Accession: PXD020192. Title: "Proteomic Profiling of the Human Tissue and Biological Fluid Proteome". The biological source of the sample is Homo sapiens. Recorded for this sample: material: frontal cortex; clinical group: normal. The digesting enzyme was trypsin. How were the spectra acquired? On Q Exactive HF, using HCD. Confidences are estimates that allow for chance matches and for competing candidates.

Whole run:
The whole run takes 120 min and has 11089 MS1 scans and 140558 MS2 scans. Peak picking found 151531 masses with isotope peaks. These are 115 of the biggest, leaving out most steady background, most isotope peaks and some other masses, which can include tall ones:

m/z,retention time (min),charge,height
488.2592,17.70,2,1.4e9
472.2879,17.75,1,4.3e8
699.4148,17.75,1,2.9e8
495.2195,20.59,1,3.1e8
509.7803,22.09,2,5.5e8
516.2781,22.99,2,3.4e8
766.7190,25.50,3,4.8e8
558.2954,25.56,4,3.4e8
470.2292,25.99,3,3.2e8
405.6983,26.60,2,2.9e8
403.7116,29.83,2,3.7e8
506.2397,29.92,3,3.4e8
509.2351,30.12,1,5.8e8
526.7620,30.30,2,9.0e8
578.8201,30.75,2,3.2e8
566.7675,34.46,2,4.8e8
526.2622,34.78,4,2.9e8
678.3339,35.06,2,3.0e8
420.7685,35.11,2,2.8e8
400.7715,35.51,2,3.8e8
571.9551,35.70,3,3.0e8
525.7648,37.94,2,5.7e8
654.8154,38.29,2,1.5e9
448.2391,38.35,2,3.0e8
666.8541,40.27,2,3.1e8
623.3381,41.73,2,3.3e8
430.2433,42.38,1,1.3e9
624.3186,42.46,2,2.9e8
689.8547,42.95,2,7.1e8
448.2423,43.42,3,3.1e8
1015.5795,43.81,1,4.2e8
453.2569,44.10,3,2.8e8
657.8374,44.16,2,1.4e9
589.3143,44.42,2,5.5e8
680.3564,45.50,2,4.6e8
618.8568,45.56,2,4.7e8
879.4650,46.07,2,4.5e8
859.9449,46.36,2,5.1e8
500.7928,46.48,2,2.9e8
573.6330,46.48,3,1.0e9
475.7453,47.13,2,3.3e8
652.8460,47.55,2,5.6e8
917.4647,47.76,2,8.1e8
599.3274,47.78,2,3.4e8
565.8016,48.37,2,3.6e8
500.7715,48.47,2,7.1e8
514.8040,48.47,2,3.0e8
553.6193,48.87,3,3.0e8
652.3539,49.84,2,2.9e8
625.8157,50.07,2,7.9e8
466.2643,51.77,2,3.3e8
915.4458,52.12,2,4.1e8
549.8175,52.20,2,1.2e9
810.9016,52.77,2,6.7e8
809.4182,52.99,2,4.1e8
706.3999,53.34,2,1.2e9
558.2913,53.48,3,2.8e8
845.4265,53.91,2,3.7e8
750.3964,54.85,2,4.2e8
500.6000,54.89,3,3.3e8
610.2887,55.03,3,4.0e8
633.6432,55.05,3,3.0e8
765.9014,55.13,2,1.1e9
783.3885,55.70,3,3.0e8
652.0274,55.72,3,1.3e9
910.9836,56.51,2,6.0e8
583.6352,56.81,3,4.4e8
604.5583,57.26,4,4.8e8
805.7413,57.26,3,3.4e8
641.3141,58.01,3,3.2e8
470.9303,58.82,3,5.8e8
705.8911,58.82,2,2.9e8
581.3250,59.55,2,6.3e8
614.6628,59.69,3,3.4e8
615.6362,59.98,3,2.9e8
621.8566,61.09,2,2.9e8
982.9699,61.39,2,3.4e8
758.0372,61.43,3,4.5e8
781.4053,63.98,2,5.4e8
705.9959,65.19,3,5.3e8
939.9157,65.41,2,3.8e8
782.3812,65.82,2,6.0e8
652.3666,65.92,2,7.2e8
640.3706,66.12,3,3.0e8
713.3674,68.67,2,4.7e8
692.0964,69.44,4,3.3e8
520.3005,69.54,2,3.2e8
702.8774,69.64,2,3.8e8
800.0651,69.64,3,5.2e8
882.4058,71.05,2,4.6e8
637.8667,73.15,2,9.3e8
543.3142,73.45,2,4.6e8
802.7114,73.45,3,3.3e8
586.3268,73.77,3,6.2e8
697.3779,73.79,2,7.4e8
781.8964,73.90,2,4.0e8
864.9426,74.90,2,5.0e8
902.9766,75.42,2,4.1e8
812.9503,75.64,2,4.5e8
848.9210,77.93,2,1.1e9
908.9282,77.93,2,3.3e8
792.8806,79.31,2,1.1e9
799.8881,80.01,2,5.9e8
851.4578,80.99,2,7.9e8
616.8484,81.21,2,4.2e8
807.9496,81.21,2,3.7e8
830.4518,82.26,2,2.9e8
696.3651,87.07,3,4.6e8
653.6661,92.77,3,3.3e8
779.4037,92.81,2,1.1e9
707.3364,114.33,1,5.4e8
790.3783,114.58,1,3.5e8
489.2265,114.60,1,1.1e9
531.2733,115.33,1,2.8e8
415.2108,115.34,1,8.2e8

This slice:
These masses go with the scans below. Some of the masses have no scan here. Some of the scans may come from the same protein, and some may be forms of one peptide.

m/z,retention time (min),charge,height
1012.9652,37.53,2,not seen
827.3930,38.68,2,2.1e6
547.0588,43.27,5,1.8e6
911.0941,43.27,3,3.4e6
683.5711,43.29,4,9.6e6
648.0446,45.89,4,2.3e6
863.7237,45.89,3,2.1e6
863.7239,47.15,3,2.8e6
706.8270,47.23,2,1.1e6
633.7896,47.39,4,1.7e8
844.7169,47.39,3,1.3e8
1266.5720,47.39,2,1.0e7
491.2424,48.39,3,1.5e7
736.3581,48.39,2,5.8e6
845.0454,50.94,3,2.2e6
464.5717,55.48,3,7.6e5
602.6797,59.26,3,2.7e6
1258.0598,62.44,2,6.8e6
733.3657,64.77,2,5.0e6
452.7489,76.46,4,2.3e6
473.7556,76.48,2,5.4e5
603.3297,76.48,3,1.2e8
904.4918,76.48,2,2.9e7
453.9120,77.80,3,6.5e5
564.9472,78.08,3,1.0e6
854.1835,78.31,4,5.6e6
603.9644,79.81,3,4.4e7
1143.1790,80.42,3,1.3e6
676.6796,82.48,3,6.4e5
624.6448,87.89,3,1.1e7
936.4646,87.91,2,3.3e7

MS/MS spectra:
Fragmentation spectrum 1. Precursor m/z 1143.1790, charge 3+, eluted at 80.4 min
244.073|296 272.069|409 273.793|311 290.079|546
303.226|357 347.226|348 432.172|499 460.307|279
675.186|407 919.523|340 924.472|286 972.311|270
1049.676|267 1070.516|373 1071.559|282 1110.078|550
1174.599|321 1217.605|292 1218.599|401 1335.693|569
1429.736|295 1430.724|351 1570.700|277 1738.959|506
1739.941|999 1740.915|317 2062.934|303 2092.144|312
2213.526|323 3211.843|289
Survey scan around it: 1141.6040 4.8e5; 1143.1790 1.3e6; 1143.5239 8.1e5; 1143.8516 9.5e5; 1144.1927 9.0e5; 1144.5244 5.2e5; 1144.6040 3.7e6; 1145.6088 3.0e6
Best hit: EC(cam)ENC(cam)DC(cam)LQGFQLTHSLGGGTGSGMGTLLISK - low
Fragment ions: [(347.226, "y3"), (460.307, "y4"), (919.523, "y9"), (1335.693, "y15"), (1110.078, "y23++"), (290.079, "b2"), (272.069, "b2-H2O"), (675.186, "b5-H2O")]

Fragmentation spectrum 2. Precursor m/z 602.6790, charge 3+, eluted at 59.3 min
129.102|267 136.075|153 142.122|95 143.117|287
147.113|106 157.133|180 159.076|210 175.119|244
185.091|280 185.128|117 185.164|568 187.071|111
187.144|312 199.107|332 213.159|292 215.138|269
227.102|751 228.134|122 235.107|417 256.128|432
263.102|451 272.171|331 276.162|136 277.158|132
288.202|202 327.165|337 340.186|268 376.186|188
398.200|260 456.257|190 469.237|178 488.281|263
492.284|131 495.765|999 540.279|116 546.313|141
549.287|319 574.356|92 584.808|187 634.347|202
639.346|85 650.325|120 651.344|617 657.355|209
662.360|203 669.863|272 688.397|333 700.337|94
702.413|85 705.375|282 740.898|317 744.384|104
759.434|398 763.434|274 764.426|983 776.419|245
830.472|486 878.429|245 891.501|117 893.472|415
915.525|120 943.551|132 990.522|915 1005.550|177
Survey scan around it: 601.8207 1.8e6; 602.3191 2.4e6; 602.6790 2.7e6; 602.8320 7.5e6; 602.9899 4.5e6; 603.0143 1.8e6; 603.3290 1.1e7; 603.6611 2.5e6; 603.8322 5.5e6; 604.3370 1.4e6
Best hit: DALRPPLQNINSVQLK - very high
Fragment ions: [(147.113, "y1"), (574.356, "y5"), (688.397, "y6"), (915.525, "y8"), (187.071, "b2"), (456.257, "b4"), (277.158, "b5++"), (891.501, "b8"), (1005.550, "b9"), (830.472, "b15++"), (129.102, "y1-H2O"), (651.344, "b12-H2O++"), (159.076, "a2")]

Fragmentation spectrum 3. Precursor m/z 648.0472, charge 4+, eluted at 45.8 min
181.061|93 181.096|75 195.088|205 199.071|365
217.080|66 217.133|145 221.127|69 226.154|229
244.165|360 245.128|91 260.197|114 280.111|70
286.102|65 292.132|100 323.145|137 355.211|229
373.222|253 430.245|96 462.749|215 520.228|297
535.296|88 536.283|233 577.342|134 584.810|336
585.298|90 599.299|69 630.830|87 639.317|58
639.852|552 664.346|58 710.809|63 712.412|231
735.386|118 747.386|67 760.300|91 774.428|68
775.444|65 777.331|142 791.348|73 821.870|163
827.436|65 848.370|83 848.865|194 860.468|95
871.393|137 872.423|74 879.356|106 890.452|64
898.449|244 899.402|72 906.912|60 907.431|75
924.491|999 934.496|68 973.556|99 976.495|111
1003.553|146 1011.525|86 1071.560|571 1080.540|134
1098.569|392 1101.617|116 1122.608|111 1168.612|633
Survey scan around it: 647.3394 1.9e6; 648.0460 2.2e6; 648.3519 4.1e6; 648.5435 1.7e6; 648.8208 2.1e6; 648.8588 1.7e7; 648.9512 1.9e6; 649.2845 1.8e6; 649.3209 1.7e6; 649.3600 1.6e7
Best hit: C(cam)FEKNEAIQAAH(cam)DAVAQEGQC(cam)R - very low; else (cam)-C(cam)FEKNEAIQAAHDAVAQEGQC(cam)R - very low
Fragment ions (first sequence): [(520.228, "y4"), (777.331, "y6"), (848.370, "y7"), (879.356, "b7"), (821.870, "b14++"), (871.393, "b15++"), (906.912, "b16++"), (760.300, "y6-NH3"), (280.111, "a2")]

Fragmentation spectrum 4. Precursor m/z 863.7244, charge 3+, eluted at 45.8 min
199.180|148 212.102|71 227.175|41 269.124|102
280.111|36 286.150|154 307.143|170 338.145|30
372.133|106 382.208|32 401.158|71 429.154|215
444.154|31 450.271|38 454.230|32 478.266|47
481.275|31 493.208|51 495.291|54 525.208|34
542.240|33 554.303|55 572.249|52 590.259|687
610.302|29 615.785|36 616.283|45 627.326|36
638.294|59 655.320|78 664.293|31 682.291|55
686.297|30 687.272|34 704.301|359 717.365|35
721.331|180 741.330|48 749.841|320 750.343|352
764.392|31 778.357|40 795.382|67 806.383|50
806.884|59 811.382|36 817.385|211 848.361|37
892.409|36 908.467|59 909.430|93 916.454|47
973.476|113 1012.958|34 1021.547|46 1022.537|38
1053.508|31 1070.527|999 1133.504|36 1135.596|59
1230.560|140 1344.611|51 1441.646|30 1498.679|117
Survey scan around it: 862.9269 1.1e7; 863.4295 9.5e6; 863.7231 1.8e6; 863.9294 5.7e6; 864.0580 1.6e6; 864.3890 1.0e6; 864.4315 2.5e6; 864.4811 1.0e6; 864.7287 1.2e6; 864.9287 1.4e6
Best hit: C(cam)FEKNEAIQAAH(cam)DAVAQEGQC(cam)R - very low
Fragment ions: [(848.361, "y7"), (1133.504, "y10"), (664.293, "y11++"), (1012.958, "y18++"), (280.111, "a2")]

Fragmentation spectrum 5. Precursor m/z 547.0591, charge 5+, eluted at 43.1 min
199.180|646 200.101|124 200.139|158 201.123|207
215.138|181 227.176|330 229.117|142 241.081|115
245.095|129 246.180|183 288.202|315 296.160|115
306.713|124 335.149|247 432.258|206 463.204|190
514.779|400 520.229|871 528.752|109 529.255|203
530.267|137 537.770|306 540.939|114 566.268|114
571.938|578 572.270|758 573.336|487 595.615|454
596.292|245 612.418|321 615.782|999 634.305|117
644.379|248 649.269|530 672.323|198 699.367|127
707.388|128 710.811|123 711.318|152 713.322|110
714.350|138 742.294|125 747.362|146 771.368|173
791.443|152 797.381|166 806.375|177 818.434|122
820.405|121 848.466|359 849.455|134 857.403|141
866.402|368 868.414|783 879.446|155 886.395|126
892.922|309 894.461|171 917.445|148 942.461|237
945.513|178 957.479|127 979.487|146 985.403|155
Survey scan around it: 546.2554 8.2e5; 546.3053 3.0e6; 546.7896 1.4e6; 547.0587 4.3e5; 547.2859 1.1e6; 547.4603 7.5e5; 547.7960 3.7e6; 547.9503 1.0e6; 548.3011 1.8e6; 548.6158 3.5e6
Best hit: AKC(cam)FEKNEAIQAAHDAVAQEGQC(cam)R - high
Fragment ions: [(335.149, "y2"), (463.204, "y3"), (520.229, "y4"), (649.269, "y5"), (200.139, "b2"), (596.292, "b10++"), (857.403, "b15++"), (571.938, "b15+++"), (892.922, "b16++"), (595.615, "b16+++"), (942.461, "b17++"), (572.270, "b15+++ isotope")]

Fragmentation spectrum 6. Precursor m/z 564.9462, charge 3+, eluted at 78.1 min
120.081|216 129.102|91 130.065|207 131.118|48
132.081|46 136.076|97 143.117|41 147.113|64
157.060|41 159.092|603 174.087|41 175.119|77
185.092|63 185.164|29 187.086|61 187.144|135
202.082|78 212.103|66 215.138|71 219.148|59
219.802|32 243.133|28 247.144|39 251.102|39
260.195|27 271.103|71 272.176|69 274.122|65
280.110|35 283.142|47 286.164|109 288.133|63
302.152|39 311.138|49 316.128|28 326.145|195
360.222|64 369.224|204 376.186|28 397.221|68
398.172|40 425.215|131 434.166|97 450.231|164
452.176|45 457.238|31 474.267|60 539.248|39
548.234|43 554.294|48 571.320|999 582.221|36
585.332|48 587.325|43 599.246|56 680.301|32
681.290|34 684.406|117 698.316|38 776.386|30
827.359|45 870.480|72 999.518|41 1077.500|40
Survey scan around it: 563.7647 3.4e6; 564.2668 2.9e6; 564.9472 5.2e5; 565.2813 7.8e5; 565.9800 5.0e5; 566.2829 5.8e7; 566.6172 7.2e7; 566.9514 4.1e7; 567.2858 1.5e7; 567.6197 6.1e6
Best hit: (ac)-AAAPPSYC(cam)FVAFPPR - high
Fragment ions: [(175.119, "y1"), (272.176, "y2"), (369.224, "y3"), (587.325, "y5"), (185.092, "b2"), (450.231, "b5"), (120.081, "imm. F"), (136.076, "imm. Y")]

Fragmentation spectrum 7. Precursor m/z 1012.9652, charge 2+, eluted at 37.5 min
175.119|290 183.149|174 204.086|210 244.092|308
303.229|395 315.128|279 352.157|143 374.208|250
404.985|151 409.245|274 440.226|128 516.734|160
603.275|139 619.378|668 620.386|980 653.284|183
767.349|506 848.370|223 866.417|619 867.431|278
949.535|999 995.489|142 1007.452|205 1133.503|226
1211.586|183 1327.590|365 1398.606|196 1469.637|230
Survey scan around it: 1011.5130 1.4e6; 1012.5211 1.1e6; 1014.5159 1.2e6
Best hit: NEAIQAAH(cam)DAVAQEGQC(cam)R - moderate
Fragment ions: [(175.119, "y1"), (848.370, "y7"), (1133.503, "y10"), (1327.590, "y11"), (1398.606, "y12"), (1469.637, "y13"), (244.092, "b2"), (315.128, "b3"), (1007.452, "b9")]

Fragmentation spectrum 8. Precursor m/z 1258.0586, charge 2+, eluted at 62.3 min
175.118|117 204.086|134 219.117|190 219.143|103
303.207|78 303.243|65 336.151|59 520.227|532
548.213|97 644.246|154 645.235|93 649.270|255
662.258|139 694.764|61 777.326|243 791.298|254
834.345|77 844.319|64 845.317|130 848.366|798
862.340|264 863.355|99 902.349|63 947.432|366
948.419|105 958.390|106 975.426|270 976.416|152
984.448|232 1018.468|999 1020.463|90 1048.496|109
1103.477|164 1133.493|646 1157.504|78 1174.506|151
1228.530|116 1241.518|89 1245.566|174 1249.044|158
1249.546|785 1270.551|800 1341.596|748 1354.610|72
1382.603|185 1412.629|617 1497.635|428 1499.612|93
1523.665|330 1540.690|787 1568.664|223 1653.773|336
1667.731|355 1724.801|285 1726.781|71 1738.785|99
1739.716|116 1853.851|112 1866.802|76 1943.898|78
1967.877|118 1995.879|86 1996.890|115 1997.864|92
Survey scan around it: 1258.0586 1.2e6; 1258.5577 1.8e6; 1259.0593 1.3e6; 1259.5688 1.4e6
Best hit: C(pyrocam)FEKNEAIQAAHDAVAQEGQC(cam)R - moderate
Fragment ions: [(175.118, "y1"), (520.227, "y4"), (649.270, "y5"), (777.326, "y6"), (848.366, "y7"), (947.432, "y8"), (1018.468, "y9"), (1133.493, "y10"), (1270.551, "y11"), (1341.596, "y12"), (1412.629, "y13"), (1540.690, "y14"), (1653.773, "y15"), (1724.801, "y16"), (1853.851, "y17"), (1967.877, "y18"), (984.448, "y18++"), (1048.496, "y19++"), (548.213, "b4"), (662.258, "b5"), (791.298, "b6"), (862.340, "b7"), (975.426, "b8"), (1103.477, "b9"), (1174.506, "b10"), (1245.566, "b11"), (1382.603, "b12"), (1497.635, "b13"), (1568.664, "b14"), (1667.731, "b15"), (1738.785, "b16"), (1995.879, "b18"), (1523.665, "y14-NH3"), (644.246, "b5-H2O"), (645.235, "b5-NH3"), (844.319, "b7-H2O"), (845.317, "b7-NH3"), (958.390, "b8-NH3"), (1228.530, "b11-NH3"), (834.345, "a7"), (1354.610, "a12"), (1249.044, "p-H2O++"), (1249.546, "p-NH3++"), (1996.890, "b18 isotope")]

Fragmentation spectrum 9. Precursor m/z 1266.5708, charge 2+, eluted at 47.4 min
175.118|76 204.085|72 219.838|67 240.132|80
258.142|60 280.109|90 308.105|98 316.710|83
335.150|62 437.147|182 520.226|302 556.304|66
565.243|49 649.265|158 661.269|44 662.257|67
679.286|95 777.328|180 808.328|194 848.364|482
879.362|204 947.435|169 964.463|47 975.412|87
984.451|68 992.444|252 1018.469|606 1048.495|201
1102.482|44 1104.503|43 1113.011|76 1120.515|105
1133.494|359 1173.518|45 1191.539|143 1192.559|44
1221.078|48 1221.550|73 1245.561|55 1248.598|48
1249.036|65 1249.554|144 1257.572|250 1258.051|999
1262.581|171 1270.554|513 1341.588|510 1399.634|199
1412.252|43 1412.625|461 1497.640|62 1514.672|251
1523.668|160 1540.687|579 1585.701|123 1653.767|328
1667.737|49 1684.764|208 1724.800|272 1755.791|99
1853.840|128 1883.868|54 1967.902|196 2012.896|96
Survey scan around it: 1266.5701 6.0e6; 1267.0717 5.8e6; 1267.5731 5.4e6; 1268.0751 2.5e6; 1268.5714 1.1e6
Relative to scan 5, the neutral mass is about 199.13 Da lighter. Shared peaks include scan 5's y2, y4 and y5.
Best hit: C(cam)FEKNEAIQAAHDAVAQEGQC(cam)R - very high
Fragment ions: [(175.118, "y1"), (335.150, "y2"), (520.226, "y4"), (649.265, "y5"), (777.328, "y6"), (848.364, "y7"), (947.435, "y8"), (1018.469, "y9"), (1133.494, "y10"), (1270.554, "y11"), (1341.588, "y12"), (1412.625, "y13"), (1540.687, "y14"), (1653.767, "y15"), (1724.800, "y16"), (1853.840, "y17"), (1967.902, "y18"), (984.451, "y18++"), (1048.495, "y19++"), (1113.011, "y20++"), (308.105, "b2"), (437.147, "b3"), (565.243, "b4"), (679.286, "b5"), (808.328, "b6"), (879.362, "b7"), (992.444, "b8"), (1120.515, "b9"), (1191.539, "b10"), (1262.581, "b11"), (1399.634, "b12"), (1514.672, "b13"), (1585.701, "b14"), (1684.764, "b15"), (1755.791, "b16"), (1883.868, "b17"), (2012.896, "b18"), (1523.668, "y14-NH3"), (1104.503, "y20-NH3++"), (661.269, "b5-H2O"), (662.257, "b5-NH3"), (975.412, "b8-NH3"), (1102.482, "b9-H2O"), (1245.561, "b11-NH3"), (1497.640, "b13-NH3"), (1667.737, "b15-NH3"), (280.109, "a2"), (1257.572, "p-H2O++"), (1258.051, "p-NH3++"), (240.132, "int(EK-H2O)"), (258.142, "int(EK)")]

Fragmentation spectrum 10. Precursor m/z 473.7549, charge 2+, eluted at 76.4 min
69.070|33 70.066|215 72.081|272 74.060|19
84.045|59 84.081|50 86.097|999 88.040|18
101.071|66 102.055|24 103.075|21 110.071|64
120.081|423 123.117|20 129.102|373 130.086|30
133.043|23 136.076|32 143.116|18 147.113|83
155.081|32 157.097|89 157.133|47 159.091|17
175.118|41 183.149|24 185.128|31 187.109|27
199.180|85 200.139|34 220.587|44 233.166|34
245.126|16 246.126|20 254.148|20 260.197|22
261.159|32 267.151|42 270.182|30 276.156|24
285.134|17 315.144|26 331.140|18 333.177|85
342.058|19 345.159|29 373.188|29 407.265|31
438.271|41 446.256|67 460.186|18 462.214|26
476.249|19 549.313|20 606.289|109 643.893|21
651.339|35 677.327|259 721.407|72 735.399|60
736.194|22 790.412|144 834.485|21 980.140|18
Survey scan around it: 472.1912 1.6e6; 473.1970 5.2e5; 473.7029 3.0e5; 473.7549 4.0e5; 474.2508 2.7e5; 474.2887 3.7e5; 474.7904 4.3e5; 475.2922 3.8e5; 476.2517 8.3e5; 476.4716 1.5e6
Best hit: GVIAC(cam)IGEK - very high
Fragment ions: [(147.113, "y1"), (276.156, "y2"), (333.177, "y3"), (446.256, "y4"), (606.289, "y5"), (677.327, "y6"), (790.412, "y7"), (157.097, "b2"), (270.182, "b3"), (130.086, "y1-NH3"), (129.102, "a2"), (157.133, "int(IA-CO)"), (185.128, "int(IA)"), (331.140, "int(C(cam)IG)"), (345.159, "int(IAC(cam))"), (460.186, "int(C(cam)IGE)"), (72.081, "imm. V"), (84.045, "imm. E-H2O"), (84.081, "imm. K-NH3"), (86.097, "imm. L/I"), (102.055, "imm. E"), (133.043, "imm. C(cam)")]

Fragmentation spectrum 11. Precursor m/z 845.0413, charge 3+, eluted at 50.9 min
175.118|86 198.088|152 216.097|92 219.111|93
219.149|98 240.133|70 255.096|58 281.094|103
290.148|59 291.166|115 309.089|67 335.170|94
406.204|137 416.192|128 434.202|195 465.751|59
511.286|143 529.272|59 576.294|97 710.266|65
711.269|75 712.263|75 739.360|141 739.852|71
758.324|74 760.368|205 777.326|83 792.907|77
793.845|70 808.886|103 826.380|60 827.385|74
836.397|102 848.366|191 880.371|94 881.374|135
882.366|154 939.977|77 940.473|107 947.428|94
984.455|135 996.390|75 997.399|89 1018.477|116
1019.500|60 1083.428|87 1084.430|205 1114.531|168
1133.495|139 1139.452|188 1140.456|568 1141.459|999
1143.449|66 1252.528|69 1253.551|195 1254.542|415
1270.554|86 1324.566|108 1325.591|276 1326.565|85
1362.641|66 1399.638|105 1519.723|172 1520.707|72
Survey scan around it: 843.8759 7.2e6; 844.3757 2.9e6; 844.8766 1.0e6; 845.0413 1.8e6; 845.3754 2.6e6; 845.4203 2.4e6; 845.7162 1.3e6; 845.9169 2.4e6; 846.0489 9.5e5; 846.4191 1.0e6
Best hit: no reliable match

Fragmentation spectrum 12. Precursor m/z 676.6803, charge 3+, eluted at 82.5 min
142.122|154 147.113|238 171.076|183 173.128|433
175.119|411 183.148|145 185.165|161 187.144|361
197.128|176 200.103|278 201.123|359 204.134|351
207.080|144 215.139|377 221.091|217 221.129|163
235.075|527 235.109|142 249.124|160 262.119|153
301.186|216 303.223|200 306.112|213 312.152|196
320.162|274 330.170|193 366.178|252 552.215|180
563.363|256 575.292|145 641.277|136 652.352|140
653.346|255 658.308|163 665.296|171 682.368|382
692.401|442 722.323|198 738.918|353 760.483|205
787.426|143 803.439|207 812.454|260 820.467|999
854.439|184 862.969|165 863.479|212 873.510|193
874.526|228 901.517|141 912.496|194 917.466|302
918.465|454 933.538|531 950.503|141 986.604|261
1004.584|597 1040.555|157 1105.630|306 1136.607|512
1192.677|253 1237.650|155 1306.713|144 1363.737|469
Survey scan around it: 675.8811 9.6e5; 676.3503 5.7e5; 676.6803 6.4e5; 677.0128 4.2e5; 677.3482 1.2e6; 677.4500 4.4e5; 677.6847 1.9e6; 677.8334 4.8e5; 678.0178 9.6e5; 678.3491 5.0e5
Best hit: M(ox)SS(-h2o)TFIGNSTAIQELFKR - moderate; else M(ox)S(-h2o)STFIGNSTAIQELFKR - very low
Fragment ions (first sequence): [(175.119, "y1"), (563.363, "y4"), (692.401, "y5"), (820.467, "y6"), (933.538, "y7"), (1004.584, "y8"), (1105.630, "y9"), (1192.677, "y10"), (1306.713, "y11"), (1363.737, "y12"), (682.368, "y12++"), (738.918, "y13++"), (812.454, "y14++"), (862.969, "y15++"), (235.075, "b2"), (552.215, "b5"), (665.296, "b6"), (722.323, "b7"), (803.439, "y6-NH3"), (171.076, "b2-CH4SO"), (918.465, "b17-H2O++"), (207.080, "a2"), (221.129, "int(TF-CO)"), (249.124, "int(TF)")]

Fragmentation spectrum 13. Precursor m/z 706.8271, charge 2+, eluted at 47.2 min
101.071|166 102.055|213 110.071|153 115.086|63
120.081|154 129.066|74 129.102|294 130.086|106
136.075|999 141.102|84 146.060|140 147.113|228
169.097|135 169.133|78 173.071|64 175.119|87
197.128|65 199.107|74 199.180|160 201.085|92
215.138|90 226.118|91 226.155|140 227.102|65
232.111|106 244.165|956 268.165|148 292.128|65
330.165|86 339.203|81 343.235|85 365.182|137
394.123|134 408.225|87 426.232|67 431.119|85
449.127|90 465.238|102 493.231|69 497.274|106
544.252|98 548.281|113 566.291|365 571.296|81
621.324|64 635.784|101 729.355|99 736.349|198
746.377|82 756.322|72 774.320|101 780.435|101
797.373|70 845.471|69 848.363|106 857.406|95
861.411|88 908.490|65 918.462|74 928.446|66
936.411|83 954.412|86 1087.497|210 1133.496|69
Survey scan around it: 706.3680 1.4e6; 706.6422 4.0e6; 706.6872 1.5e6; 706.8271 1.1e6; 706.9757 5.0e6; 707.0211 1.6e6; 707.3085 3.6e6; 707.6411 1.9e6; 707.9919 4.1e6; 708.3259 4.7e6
Relative to scan 9, the neutral mass is about 1119.49 Da lighter. Shared peaks include that scan's y1, y7 and y10.
Best hit: AAHDAVAQEGQC(cam)R - low
Fragment ions: [(175.119, "y1"), (848.363, "y7"), (1133.496, "y10"), (635.784, "y11++"), (115.086, "a2"), (101.071, "imm. Q"), (102.055, "imm. E"), (110.071, "imm. H")]

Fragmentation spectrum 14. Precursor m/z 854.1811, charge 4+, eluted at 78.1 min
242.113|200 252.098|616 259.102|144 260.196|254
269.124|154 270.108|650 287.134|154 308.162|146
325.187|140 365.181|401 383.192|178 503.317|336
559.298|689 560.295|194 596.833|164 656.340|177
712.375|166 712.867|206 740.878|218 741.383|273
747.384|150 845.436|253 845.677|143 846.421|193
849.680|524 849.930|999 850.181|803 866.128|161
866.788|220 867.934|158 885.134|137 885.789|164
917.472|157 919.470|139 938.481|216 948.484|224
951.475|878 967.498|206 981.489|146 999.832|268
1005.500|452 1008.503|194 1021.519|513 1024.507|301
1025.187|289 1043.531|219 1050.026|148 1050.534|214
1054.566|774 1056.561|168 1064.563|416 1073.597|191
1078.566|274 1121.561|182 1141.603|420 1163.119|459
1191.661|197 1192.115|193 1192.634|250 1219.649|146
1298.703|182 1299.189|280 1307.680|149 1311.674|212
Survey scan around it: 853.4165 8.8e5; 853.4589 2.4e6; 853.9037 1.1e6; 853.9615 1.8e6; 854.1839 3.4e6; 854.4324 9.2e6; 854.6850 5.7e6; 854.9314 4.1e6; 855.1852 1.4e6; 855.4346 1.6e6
Best hit: (cam)-QTIGNSC(cam)GTIGLIHAVANNQDKLGFEDGSVLK - moderate
Fragment ions: [(260.196, "y2"), (503.317, "y5"), (747.384, "y7"), (951.475, "y9"), (1064.563, "y10"), (1192.634, "y11"), (596.833, "y11++"), (1307.680, "y12"), (867.934, "y16++"), (917.472, "y17++"), (1021.519, "y19++"), (1163.119, "y22++"), (1219.649, "y23++"), (1298.703, "y25++"), (866.128, "y25+++"), (919.470, "y26+++"), (948.484, "y27+++"), (1005.500, "y29+++"), (287.134, "b2"), (269.124, "b2-H2O"), (270.108, "b2-NH3"), (383.192, "b3-NH3"), (981.489, "b19-NH3++"), (849.680, "p-H2O++++"), (849.930, "p-NH3++++"), (259.102, "int(GNS)"), (850.181, "p-NH3++++ isotope")]

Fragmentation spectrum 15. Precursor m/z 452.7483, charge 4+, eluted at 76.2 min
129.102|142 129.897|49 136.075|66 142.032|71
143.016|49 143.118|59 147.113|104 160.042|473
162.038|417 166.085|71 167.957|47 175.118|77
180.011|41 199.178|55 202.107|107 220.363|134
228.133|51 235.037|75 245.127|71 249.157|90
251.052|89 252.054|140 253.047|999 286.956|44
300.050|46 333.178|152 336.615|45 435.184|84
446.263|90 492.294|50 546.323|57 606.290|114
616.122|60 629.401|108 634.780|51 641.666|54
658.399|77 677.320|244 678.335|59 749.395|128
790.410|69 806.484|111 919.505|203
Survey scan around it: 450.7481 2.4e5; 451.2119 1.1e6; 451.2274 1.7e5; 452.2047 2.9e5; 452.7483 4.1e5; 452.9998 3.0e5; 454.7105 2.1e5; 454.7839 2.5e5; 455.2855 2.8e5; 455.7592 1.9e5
Relative to scan 10, this peptide measures about 861.47 Da heavier. The two peak together, so the shorter may have broken off the longer in the ion source. Shared peaks include that scan's y1, y3, y4, y5, y6 and y7.
Best hit: VAHALAEGLGVIAC(cam)IGEK - very high
Fragment ions: [(147.113, "y1"), (333.178, "y3"), (446.263, "y4"), (606.290, "y5"), (677.320, "y6"), (790.410, "y7"), (492.294, "b5"), (749.395, "b8"), (919.505, "b10"), (129.102, "y1-H2O"), (143.118, "a2"), (228.133, "int(GLG)")]

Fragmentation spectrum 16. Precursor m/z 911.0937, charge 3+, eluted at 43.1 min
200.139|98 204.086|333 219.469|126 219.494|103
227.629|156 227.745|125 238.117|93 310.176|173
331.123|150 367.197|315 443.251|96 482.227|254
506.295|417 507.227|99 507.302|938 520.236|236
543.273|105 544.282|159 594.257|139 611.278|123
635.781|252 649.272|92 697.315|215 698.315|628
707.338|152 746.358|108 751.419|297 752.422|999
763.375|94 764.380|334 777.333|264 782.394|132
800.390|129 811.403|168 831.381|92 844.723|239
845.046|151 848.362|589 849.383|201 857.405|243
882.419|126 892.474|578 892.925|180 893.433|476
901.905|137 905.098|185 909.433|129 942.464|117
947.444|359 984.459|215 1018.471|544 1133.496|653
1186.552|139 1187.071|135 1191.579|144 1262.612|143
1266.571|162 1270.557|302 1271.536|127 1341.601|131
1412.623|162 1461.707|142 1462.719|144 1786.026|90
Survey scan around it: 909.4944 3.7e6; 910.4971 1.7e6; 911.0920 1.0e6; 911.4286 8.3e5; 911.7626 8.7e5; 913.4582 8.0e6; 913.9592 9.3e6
Same neutral mass as scan 5, in a different charge state and at about the same time. Recurring here: that scan's b2, b15++, b16++, b17++, y4 and y5.
Best hit: AKC(cam)FEKNEAIQAAHDAVAQEGQC(cam)R - very high
Fragment ions: [(520.236, "y4"), (649.272, "y5"), (777.333, "y6"), (848.362, "y7"), (947.444, "y8"), (1018.471, "y9"), (1133.496, "y10"), (1270.557, "y11"), (635.781, "y11++"), (1341.601, "y12"), (1412.623, "y13"), (984.459, "y18++"), (1186.552, "y21++"), (1266.571, "y22++"), (200.139, "b2"), (764.380, "b6"), (1191.579, "b10"), (1461.707, "b13"), (857.405, "b15++"), (892.925, "b16++"), (942.464, "b17++"), (698.315, "y13-NH3++"), (746.358, "b6-H2O"), (905.098, "p-H2O+++"), (1462.719, "b13 isotope")]

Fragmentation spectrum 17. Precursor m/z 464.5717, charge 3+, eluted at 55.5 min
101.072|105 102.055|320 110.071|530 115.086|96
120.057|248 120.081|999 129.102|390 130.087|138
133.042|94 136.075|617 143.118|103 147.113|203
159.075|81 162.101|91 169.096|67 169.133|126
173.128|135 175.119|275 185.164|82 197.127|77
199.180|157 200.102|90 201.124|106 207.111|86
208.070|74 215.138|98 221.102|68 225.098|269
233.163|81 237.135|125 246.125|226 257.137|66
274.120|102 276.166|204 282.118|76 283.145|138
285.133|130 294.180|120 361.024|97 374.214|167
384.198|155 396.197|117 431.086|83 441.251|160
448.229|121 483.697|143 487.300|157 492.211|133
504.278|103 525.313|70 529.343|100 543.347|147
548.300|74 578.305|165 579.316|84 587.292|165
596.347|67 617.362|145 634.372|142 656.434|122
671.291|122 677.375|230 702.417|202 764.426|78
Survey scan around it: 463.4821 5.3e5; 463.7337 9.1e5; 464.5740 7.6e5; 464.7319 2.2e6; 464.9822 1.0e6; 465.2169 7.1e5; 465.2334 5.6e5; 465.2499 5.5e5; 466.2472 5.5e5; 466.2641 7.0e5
Best hit: HNLTYEFLQAR - low
Fragment ions: [(175.119, "y1"), (374.214, "y3"), (487.300, "y4"), (634.372, "y5"), (448.229, "b4-H2O"), (101.072, "imm. Q"), (102.055, "imm. E"), (110.071, "imm. H"), (120.081, "imm. F"), (136.075, "imm. Y")]

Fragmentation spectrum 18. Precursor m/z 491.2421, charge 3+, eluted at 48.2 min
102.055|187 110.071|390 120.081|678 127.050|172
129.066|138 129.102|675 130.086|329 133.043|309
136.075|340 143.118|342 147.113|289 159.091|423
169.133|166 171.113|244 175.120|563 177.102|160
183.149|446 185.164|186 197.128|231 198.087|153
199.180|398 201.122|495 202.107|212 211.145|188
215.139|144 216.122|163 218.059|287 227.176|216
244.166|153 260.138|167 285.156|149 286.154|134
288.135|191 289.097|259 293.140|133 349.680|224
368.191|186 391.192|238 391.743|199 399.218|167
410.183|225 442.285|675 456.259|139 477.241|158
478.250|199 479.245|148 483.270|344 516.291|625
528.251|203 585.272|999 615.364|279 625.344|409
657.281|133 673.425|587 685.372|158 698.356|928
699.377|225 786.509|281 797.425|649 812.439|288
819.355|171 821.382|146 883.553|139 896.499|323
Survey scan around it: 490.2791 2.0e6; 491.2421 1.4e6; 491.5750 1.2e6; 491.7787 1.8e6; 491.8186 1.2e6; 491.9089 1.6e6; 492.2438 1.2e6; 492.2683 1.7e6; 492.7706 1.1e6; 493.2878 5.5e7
Best hit: C(cam)GATWVVLGHSER - very high
Fragment ions: [(175.120, "y1"), (391.192, "y3"), (528.251, "y4"), (585.272, "y5"), (293.140, "y5++"), (698.356, "y6"), (349.680, "y6++"), (797.425, "y7"), (399.218, "y7++"), (896.499, "y8"), (218.059, "b2"), (289.097, "b3"), (286.154, "y2-H2O"), (657.281, "b6-H2O"), (133.043, "a1"), (102.055, "imm. E"), (110.071, "imm. H"), (159.091, "imm. W")]

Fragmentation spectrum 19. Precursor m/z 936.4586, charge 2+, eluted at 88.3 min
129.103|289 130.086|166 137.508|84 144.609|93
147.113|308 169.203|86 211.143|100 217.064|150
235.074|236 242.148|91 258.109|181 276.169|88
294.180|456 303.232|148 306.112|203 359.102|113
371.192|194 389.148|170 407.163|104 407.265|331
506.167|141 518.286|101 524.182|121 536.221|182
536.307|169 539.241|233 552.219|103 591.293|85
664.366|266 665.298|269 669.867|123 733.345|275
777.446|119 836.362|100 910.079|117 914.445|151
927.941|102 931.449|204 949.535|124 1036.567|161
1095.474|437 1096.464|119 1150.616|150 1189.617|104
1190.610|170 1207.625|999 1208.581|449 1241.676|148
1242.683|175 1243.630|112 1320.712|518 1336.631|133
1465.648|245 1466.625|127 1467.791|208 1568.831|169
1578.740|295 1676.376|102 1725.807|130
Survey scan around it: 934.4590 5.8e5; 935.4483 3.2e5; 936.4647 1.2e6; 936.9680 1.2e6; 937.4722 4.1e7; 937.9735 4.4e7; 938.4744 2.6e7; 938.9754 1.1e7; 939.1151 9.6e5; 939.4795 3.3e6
Best hit: M(ox)SS(-h2o)TFIGNSTAIQELFK - moderate; else M(ox)S(-h2o)STFIGNSTAIQELFK - very low; else M(ox)SST(-h2o)FIGNSTAIQELFK - very low
Fragment ions (first sequence): [(147.113, "y1"), (294.180, "y2"), (407.265, "y3"), (536.307, "y4"), (664.366, "y5"), (777.446, "y6"), (949.535, "y8"), (1036.567, "y9"), (1150.616, "y10"), (1207.625, "y11"), (1320.712, "y12"), (1467.791, "y13"), (1568.831, "y14"), (235.074, "b2"), (552.219, "b5"), (665.298, "b6"), (836.362, "b8"), (1095.474, "b11"), (1208.581, "b12"), (1336.631, "b13"), (1465.648, "b14"), (1578.740, "b15"), (1725.807, "b16"), (129.103, "y1-H2O"), (130.086, "y1-NH3"), (276.169, "y2-H2O"), (1189.617, "y11-H2O"), (1190.610, "y11-NH3"), (217.064, "b2-H2O"), (927.941, "p-NH3++"), (242.148, "int(IQ)"), (258.109, "int(QE)"), (371.192, "int(IQE)")]

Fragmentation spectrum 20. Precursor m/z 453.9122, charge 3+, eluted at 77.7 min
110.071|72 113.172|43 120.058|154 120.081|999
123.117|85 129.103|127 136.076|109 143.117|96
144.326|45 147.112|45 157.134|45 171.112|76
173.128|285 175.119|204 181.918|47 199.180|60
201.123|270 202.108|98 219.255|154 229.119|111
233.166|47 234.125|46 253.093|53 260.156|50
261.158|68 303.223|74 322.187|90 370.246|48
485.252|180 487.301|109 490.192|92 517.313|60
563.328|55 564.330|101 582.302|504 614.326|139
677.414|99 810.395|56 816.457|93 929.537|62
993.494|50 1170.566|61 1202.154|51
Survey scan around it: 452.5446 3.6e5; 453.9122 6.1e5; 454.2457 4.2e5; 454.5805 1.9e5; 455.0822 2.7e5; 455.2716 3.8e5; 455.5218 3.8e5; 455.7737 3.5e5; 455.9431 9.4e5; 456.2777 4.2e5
Best hit: KIQFNFPYFR - very high
Fragment ions: [(175.119, "y1"), (322.187, "y2"), (485.252, "y3"), (582.302, "y4"), (370.246, "b3"), (517.313, "b4"), (614.326, "b5-NH3"), (120.081, "imm. F"), (136.076, "imm. Y")]

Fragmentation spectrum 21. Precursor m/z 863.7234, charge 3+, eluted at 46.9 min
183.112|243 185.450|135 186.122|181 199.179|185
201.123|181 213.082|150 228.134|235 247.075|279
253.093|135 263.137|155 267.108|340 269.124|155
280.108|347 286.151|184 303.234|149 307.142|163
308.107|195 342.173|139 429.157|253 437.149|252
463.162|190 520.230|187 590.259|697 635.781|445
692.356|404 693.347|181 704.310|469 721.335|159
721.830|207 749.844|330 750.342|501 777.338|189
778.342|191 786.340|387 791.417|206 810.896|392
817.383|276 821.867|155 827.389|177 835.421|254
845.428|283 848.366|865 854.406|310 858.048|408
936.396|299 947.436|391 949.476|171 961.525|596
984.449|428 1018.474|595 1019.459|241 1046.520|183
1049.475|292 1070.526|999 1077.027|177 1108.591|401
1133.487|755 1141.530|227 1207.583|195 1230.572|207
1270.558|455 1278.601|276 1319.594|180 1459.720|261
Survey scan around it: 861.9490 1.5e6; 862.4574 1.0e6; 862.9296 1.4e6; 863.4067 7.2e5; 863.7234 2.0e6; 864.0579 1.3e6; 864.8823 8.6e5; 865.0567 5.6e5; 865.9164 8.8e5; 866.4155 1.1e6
Relative to scan 9, this peptide measures about 57.02 Da heavier. Shared peaks include that scan's y4, y6, y7, y8, y9, y10, y11 and y18++. Shifted by that mass, divided by the ion's charge: that scan's b7 to 936.396, b8 to 1049.475, b11 to 1319.594, y19++ to 1077.027, y20++ to 1141.530.
Best hit: C(cam)FEK(cam)NEAIQAAHDAVAQEGQC(cam)R - high
Fragment ions: [(520.230, "y4"), (777.338, "y6"), (848.366, "y7"), (947.436, "y8"), (1018.474, "y9"), (1133.487, "y10"), (1270.558, "y11"), (635.781, "y11++"), (827.389, "y15++"), (984.449, "y18++"), (1077.027, "y19++"), (1141.530, "y20++"), (308.107, "b2"), (437.149, "b3"), (936.396, "b7"), (1049.475, "b8"), (1319.594, "b11"), (786.340, "b13++"), (821.867, "b14++"), (854.406, "y16-NH3++"), (1230.572, "b10-H2O"), (280.108, "a2"), (858.048, "p-NH3+++"), (253.093, "int(HD)"), (778.342, "y6 isotope")]

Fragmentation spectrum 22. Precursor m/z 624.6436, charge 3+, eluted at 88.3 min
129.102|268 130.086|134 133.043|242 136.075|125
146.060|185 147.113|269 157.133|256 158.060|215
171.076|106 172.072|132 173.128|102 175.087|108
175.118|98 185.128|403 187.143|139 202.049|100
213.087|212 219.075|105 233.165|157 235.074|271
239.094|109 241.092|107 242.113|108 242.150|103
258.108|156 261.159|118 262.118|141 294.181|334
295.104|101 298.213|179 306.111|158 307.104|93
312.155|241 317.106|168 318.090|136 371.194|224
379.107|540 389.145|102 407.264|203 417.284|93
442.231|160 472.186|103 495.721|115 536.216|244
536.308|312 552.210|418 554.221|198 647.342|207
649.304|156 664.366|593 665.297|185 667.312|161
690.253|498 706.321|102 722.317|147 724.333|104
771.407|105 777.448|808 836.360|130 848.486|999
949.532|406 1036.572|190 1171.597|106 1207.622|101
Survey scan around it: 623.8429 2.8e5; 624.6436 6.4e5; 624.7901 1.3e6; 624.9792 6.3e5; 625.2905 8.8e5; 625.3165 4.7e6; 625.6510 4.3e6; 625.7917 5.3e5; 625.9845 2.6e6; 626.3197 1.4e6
Best hit: M(ox)SS(-h2o)TFIGNSTAIQELFK - low; else M(ox)SST(-h2o)FIGNSTAIQELFK - low
Fragment ions (first sequence): [(147.113, "y1"), (294.181, "y2"), (407.264, "y3"), (536.308, "y4"), (664.366, "y5"), (777.448, "y6"), (848.486, "y7"), (949.532, "y8"), (1036.572, "y9"), (1207.622, "y11"), (235.074, "b2"), (552.210, "b5"), (665.297, "b6"), (722.317, "b7"), (836.360, "b8"), (129.102, "y1-H2O"), (130.086, "y1-NH3"), (647.342, "y5-NH3"), (171.076, "b2-CH4SO"), (157.133, "int(AI-CO)"), (172.072, "int(GN)"), (185.128, "int(AI)"), (233.165, "int(FI-CO)"), (242.150, "int(IQ)"), (258.108, "int(QE)"), (261.159, "int(FI)"), (371.194, "int(IQE)"), (442.231, "int(AIQE)")]

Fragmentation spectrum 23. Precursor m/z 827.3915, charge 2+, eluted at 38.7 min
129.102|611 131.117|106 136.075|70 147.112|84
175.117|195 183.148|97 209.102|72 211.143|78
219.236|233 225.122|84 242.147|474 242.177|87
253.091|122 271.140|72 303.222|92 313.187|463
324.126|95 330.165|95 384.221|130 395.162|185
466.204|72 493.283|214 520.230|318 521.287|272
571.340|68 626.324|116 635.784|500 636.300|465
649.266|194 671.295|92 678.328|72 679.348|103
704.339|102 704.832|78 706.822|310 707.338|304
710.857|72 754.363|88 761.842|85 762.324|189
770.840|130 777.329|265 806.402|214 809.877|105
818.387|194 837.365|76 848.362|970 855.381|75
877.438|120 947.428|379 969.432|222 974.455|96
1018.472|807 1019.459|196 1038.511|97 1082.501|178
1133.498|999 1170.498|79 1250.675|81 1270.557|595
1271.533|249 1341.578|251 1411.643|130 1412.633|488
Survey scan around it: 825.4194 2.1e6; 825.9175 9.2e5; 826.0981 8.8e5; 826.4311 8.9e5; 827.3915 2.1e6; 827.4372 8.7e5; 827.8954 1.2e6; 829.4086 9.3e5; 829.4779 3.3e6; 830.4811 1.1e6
Relative to scan 9, the neutral mass is about 878.36 Da lighter. Shared peaks include scan 9's y6, y7, y8, y9, y10, y11, y12 and y13. Moved by the same mass: scan 9's b10 to 313.187 (b3 here), b11 to 384.221 (b4 here), b12 to 521.287 (b5 here), b13 to 636.300 (b6 here), b14 to 707.338 (b7 here).
Best hit: IQAAHDAVAQEGQC(cam)R - very high
Fragment ions: [(175.117, "y1"), (520.230, "y4"), (649.266, "y5"), (777.329, "y6"), (848.362, "y7"), (947.428, "y8"), (1018.472, "y9"), (1133.498, "y10"), (1270.557, "y11"), (635.784, "y11++"), (1341.578, "y12"), (671.295, "y12++"), (1412.633, "y13"), (706.822, "y13++"), (770.840, "y14++"), (242.147, "b2"), (313.187, "b3"), (384.221, "b4"), (521.287, "b5"), (636.300, "b6"), (707.338, "b7"), (806.402, "b8"), (877.438, "b9"), (761.842, "y14-H2O++"), (762.324, "y14-NH3++"), (225.122, "b2-NH3"), (493.283, "a5"), (679.348, "a7"), (818.387, "p-H2O++"), (209.102, "int(AH)"), (253.091, "int(HD)"), (271.140, "int(QAA)"), (324.126, "int(AHD)"), (395.162, "int(AAHD)")]

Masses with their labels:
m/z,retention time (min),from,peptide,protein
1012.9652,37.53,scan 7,NEAIQAAH(cam)DAVAQEGQC(cam)R (uncertain),"UCHL1, if the peptide is right"
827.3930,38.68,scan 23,IQAAHDAVAQEGQC(cam)R,UCHL1
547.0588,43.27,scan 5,AKC(cam)FEKNEAIQAAHDAVAQEGQC(cam)R,UCHL1
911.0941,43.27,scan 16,AKC(cam)FEKNEAIQAAHDAVAQEGQC(cam)R,UCHL1
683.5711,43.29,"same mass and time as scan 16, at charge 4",AKC(cam)FEKNEAIQAAHDAVAQEGQC(cam)R,UCHL1
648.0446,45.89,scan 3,C(cam)FEKNEAIQAAH(cam)DAVAQEGQC(cam)R (only a guess),"UCHL1, if the peptide is right"
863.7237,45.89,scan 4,C(cam)FEKNEAIQAAH(cam)DAVAQEGQC(cam)R (only a guess),"UCHL1, if the peptide is right"
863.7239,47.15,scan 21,C(cam)FEK(cam)NEAIQAAHDAVAQEGQC(cam)R,UCHL1
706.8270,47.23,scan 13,AAHDAVAQEGQC(cam)R (uncertain),"UCHL1, if the peptide is right"
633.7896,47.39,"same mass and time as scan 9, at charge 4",C(cam)FEKNEAIQAAHDAVAQEGQC(cam)R,UCHL1
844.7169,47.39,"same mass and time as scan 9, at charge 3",C(cam)FEKNEAIQAAHDAVAQEGQC(cam)R,UCHL1
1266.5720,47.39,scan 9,C(cam)FEKNEAIQAAHDAVAQEGQC(cam)R,UCHL1
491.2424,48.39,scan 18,C(cam)GATWVVLGHSER,TPI1
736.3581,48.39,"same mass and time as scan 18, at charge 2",C(cam)GATWVVLGHSER,TPI1
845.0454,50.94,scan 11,not assigned,-
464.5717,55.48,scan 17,HNLTYEFLQAR (only a guess),"CLCN6, if the peptide is right"
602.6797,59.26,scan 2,DALRPPLQNINSVQLK,CKAP5
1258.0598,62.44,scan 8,C(pyrocam)FEKNEAIQAAHDAVAQEGQC(cam)R (uncertain),"UCHL1, if the peptide is right"
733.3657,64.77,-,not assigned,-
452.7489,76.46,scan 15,VAHALAEGLGVIAC(cam)IGEK,TPI1
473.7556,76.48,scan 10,GVIAC(cam)IGEK,TPI1
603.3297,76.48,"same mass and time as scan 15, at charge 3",VAHALAEGLGVIAC(cam)IGEK,TPI1
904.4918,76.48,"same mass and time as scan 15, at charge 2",VAHALAEGLGVIAC(cam)IGEK,TPI1
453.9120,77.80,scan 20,KIQFNFPYFR,CLCN6
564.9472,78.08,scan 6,(ac)-AAAPPSYC(cam)FVAFPPR,SCRN1
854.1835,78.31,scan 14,(cam)-QTIGNSC(cam)GTIGLIHAVANNQDKLGFEDGSVLK (uncertain),"UCHL1, if the peptide is right"
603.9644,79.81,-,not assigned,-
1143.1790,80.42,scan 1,EC(cam)ENC(cam)DC(cam)LQGFQLTHSLGGGTGSGMGTLLISK (uncertain),"TUBB3, if the peptide is right"
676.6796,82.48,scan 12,M(ox)SS(-h2o)TFIGNSTAIQELFKR (site uncertain),TUBB3
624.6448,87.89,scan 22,M(ox)SS(-h2o)TFIGNSTAIQELFK (site uncertain),TUBB3
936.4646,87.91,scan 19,M(ox)SS(-h2o)TFIGNSTAIQELFK (site uncertain),TUBB3

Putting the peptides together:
- Scans 5, 9, 16, 21 and 23: 3 peptides of Ubiquitin carboxyl-terminal hydrolase isozyme L1 (UCHL1, P09936). These scans cover residues 130-153 of its 223 residues. Scans 3, 4, 7, 8, 13 and 14 may belong here too.
- Scans 10, 15 and 18: 3 peptides of Triosephosphate isomerase (TPI1, P60174). These scans cover residues 87-99 and 114-131 of its 249 residues.
- Scans 12, 19 and 22: 2 peptides of Tubulin beta-3 chain (TUBB3, Q13509). These scans cover residues 363-380 of its 450 residues. Scan 1 may belong here too.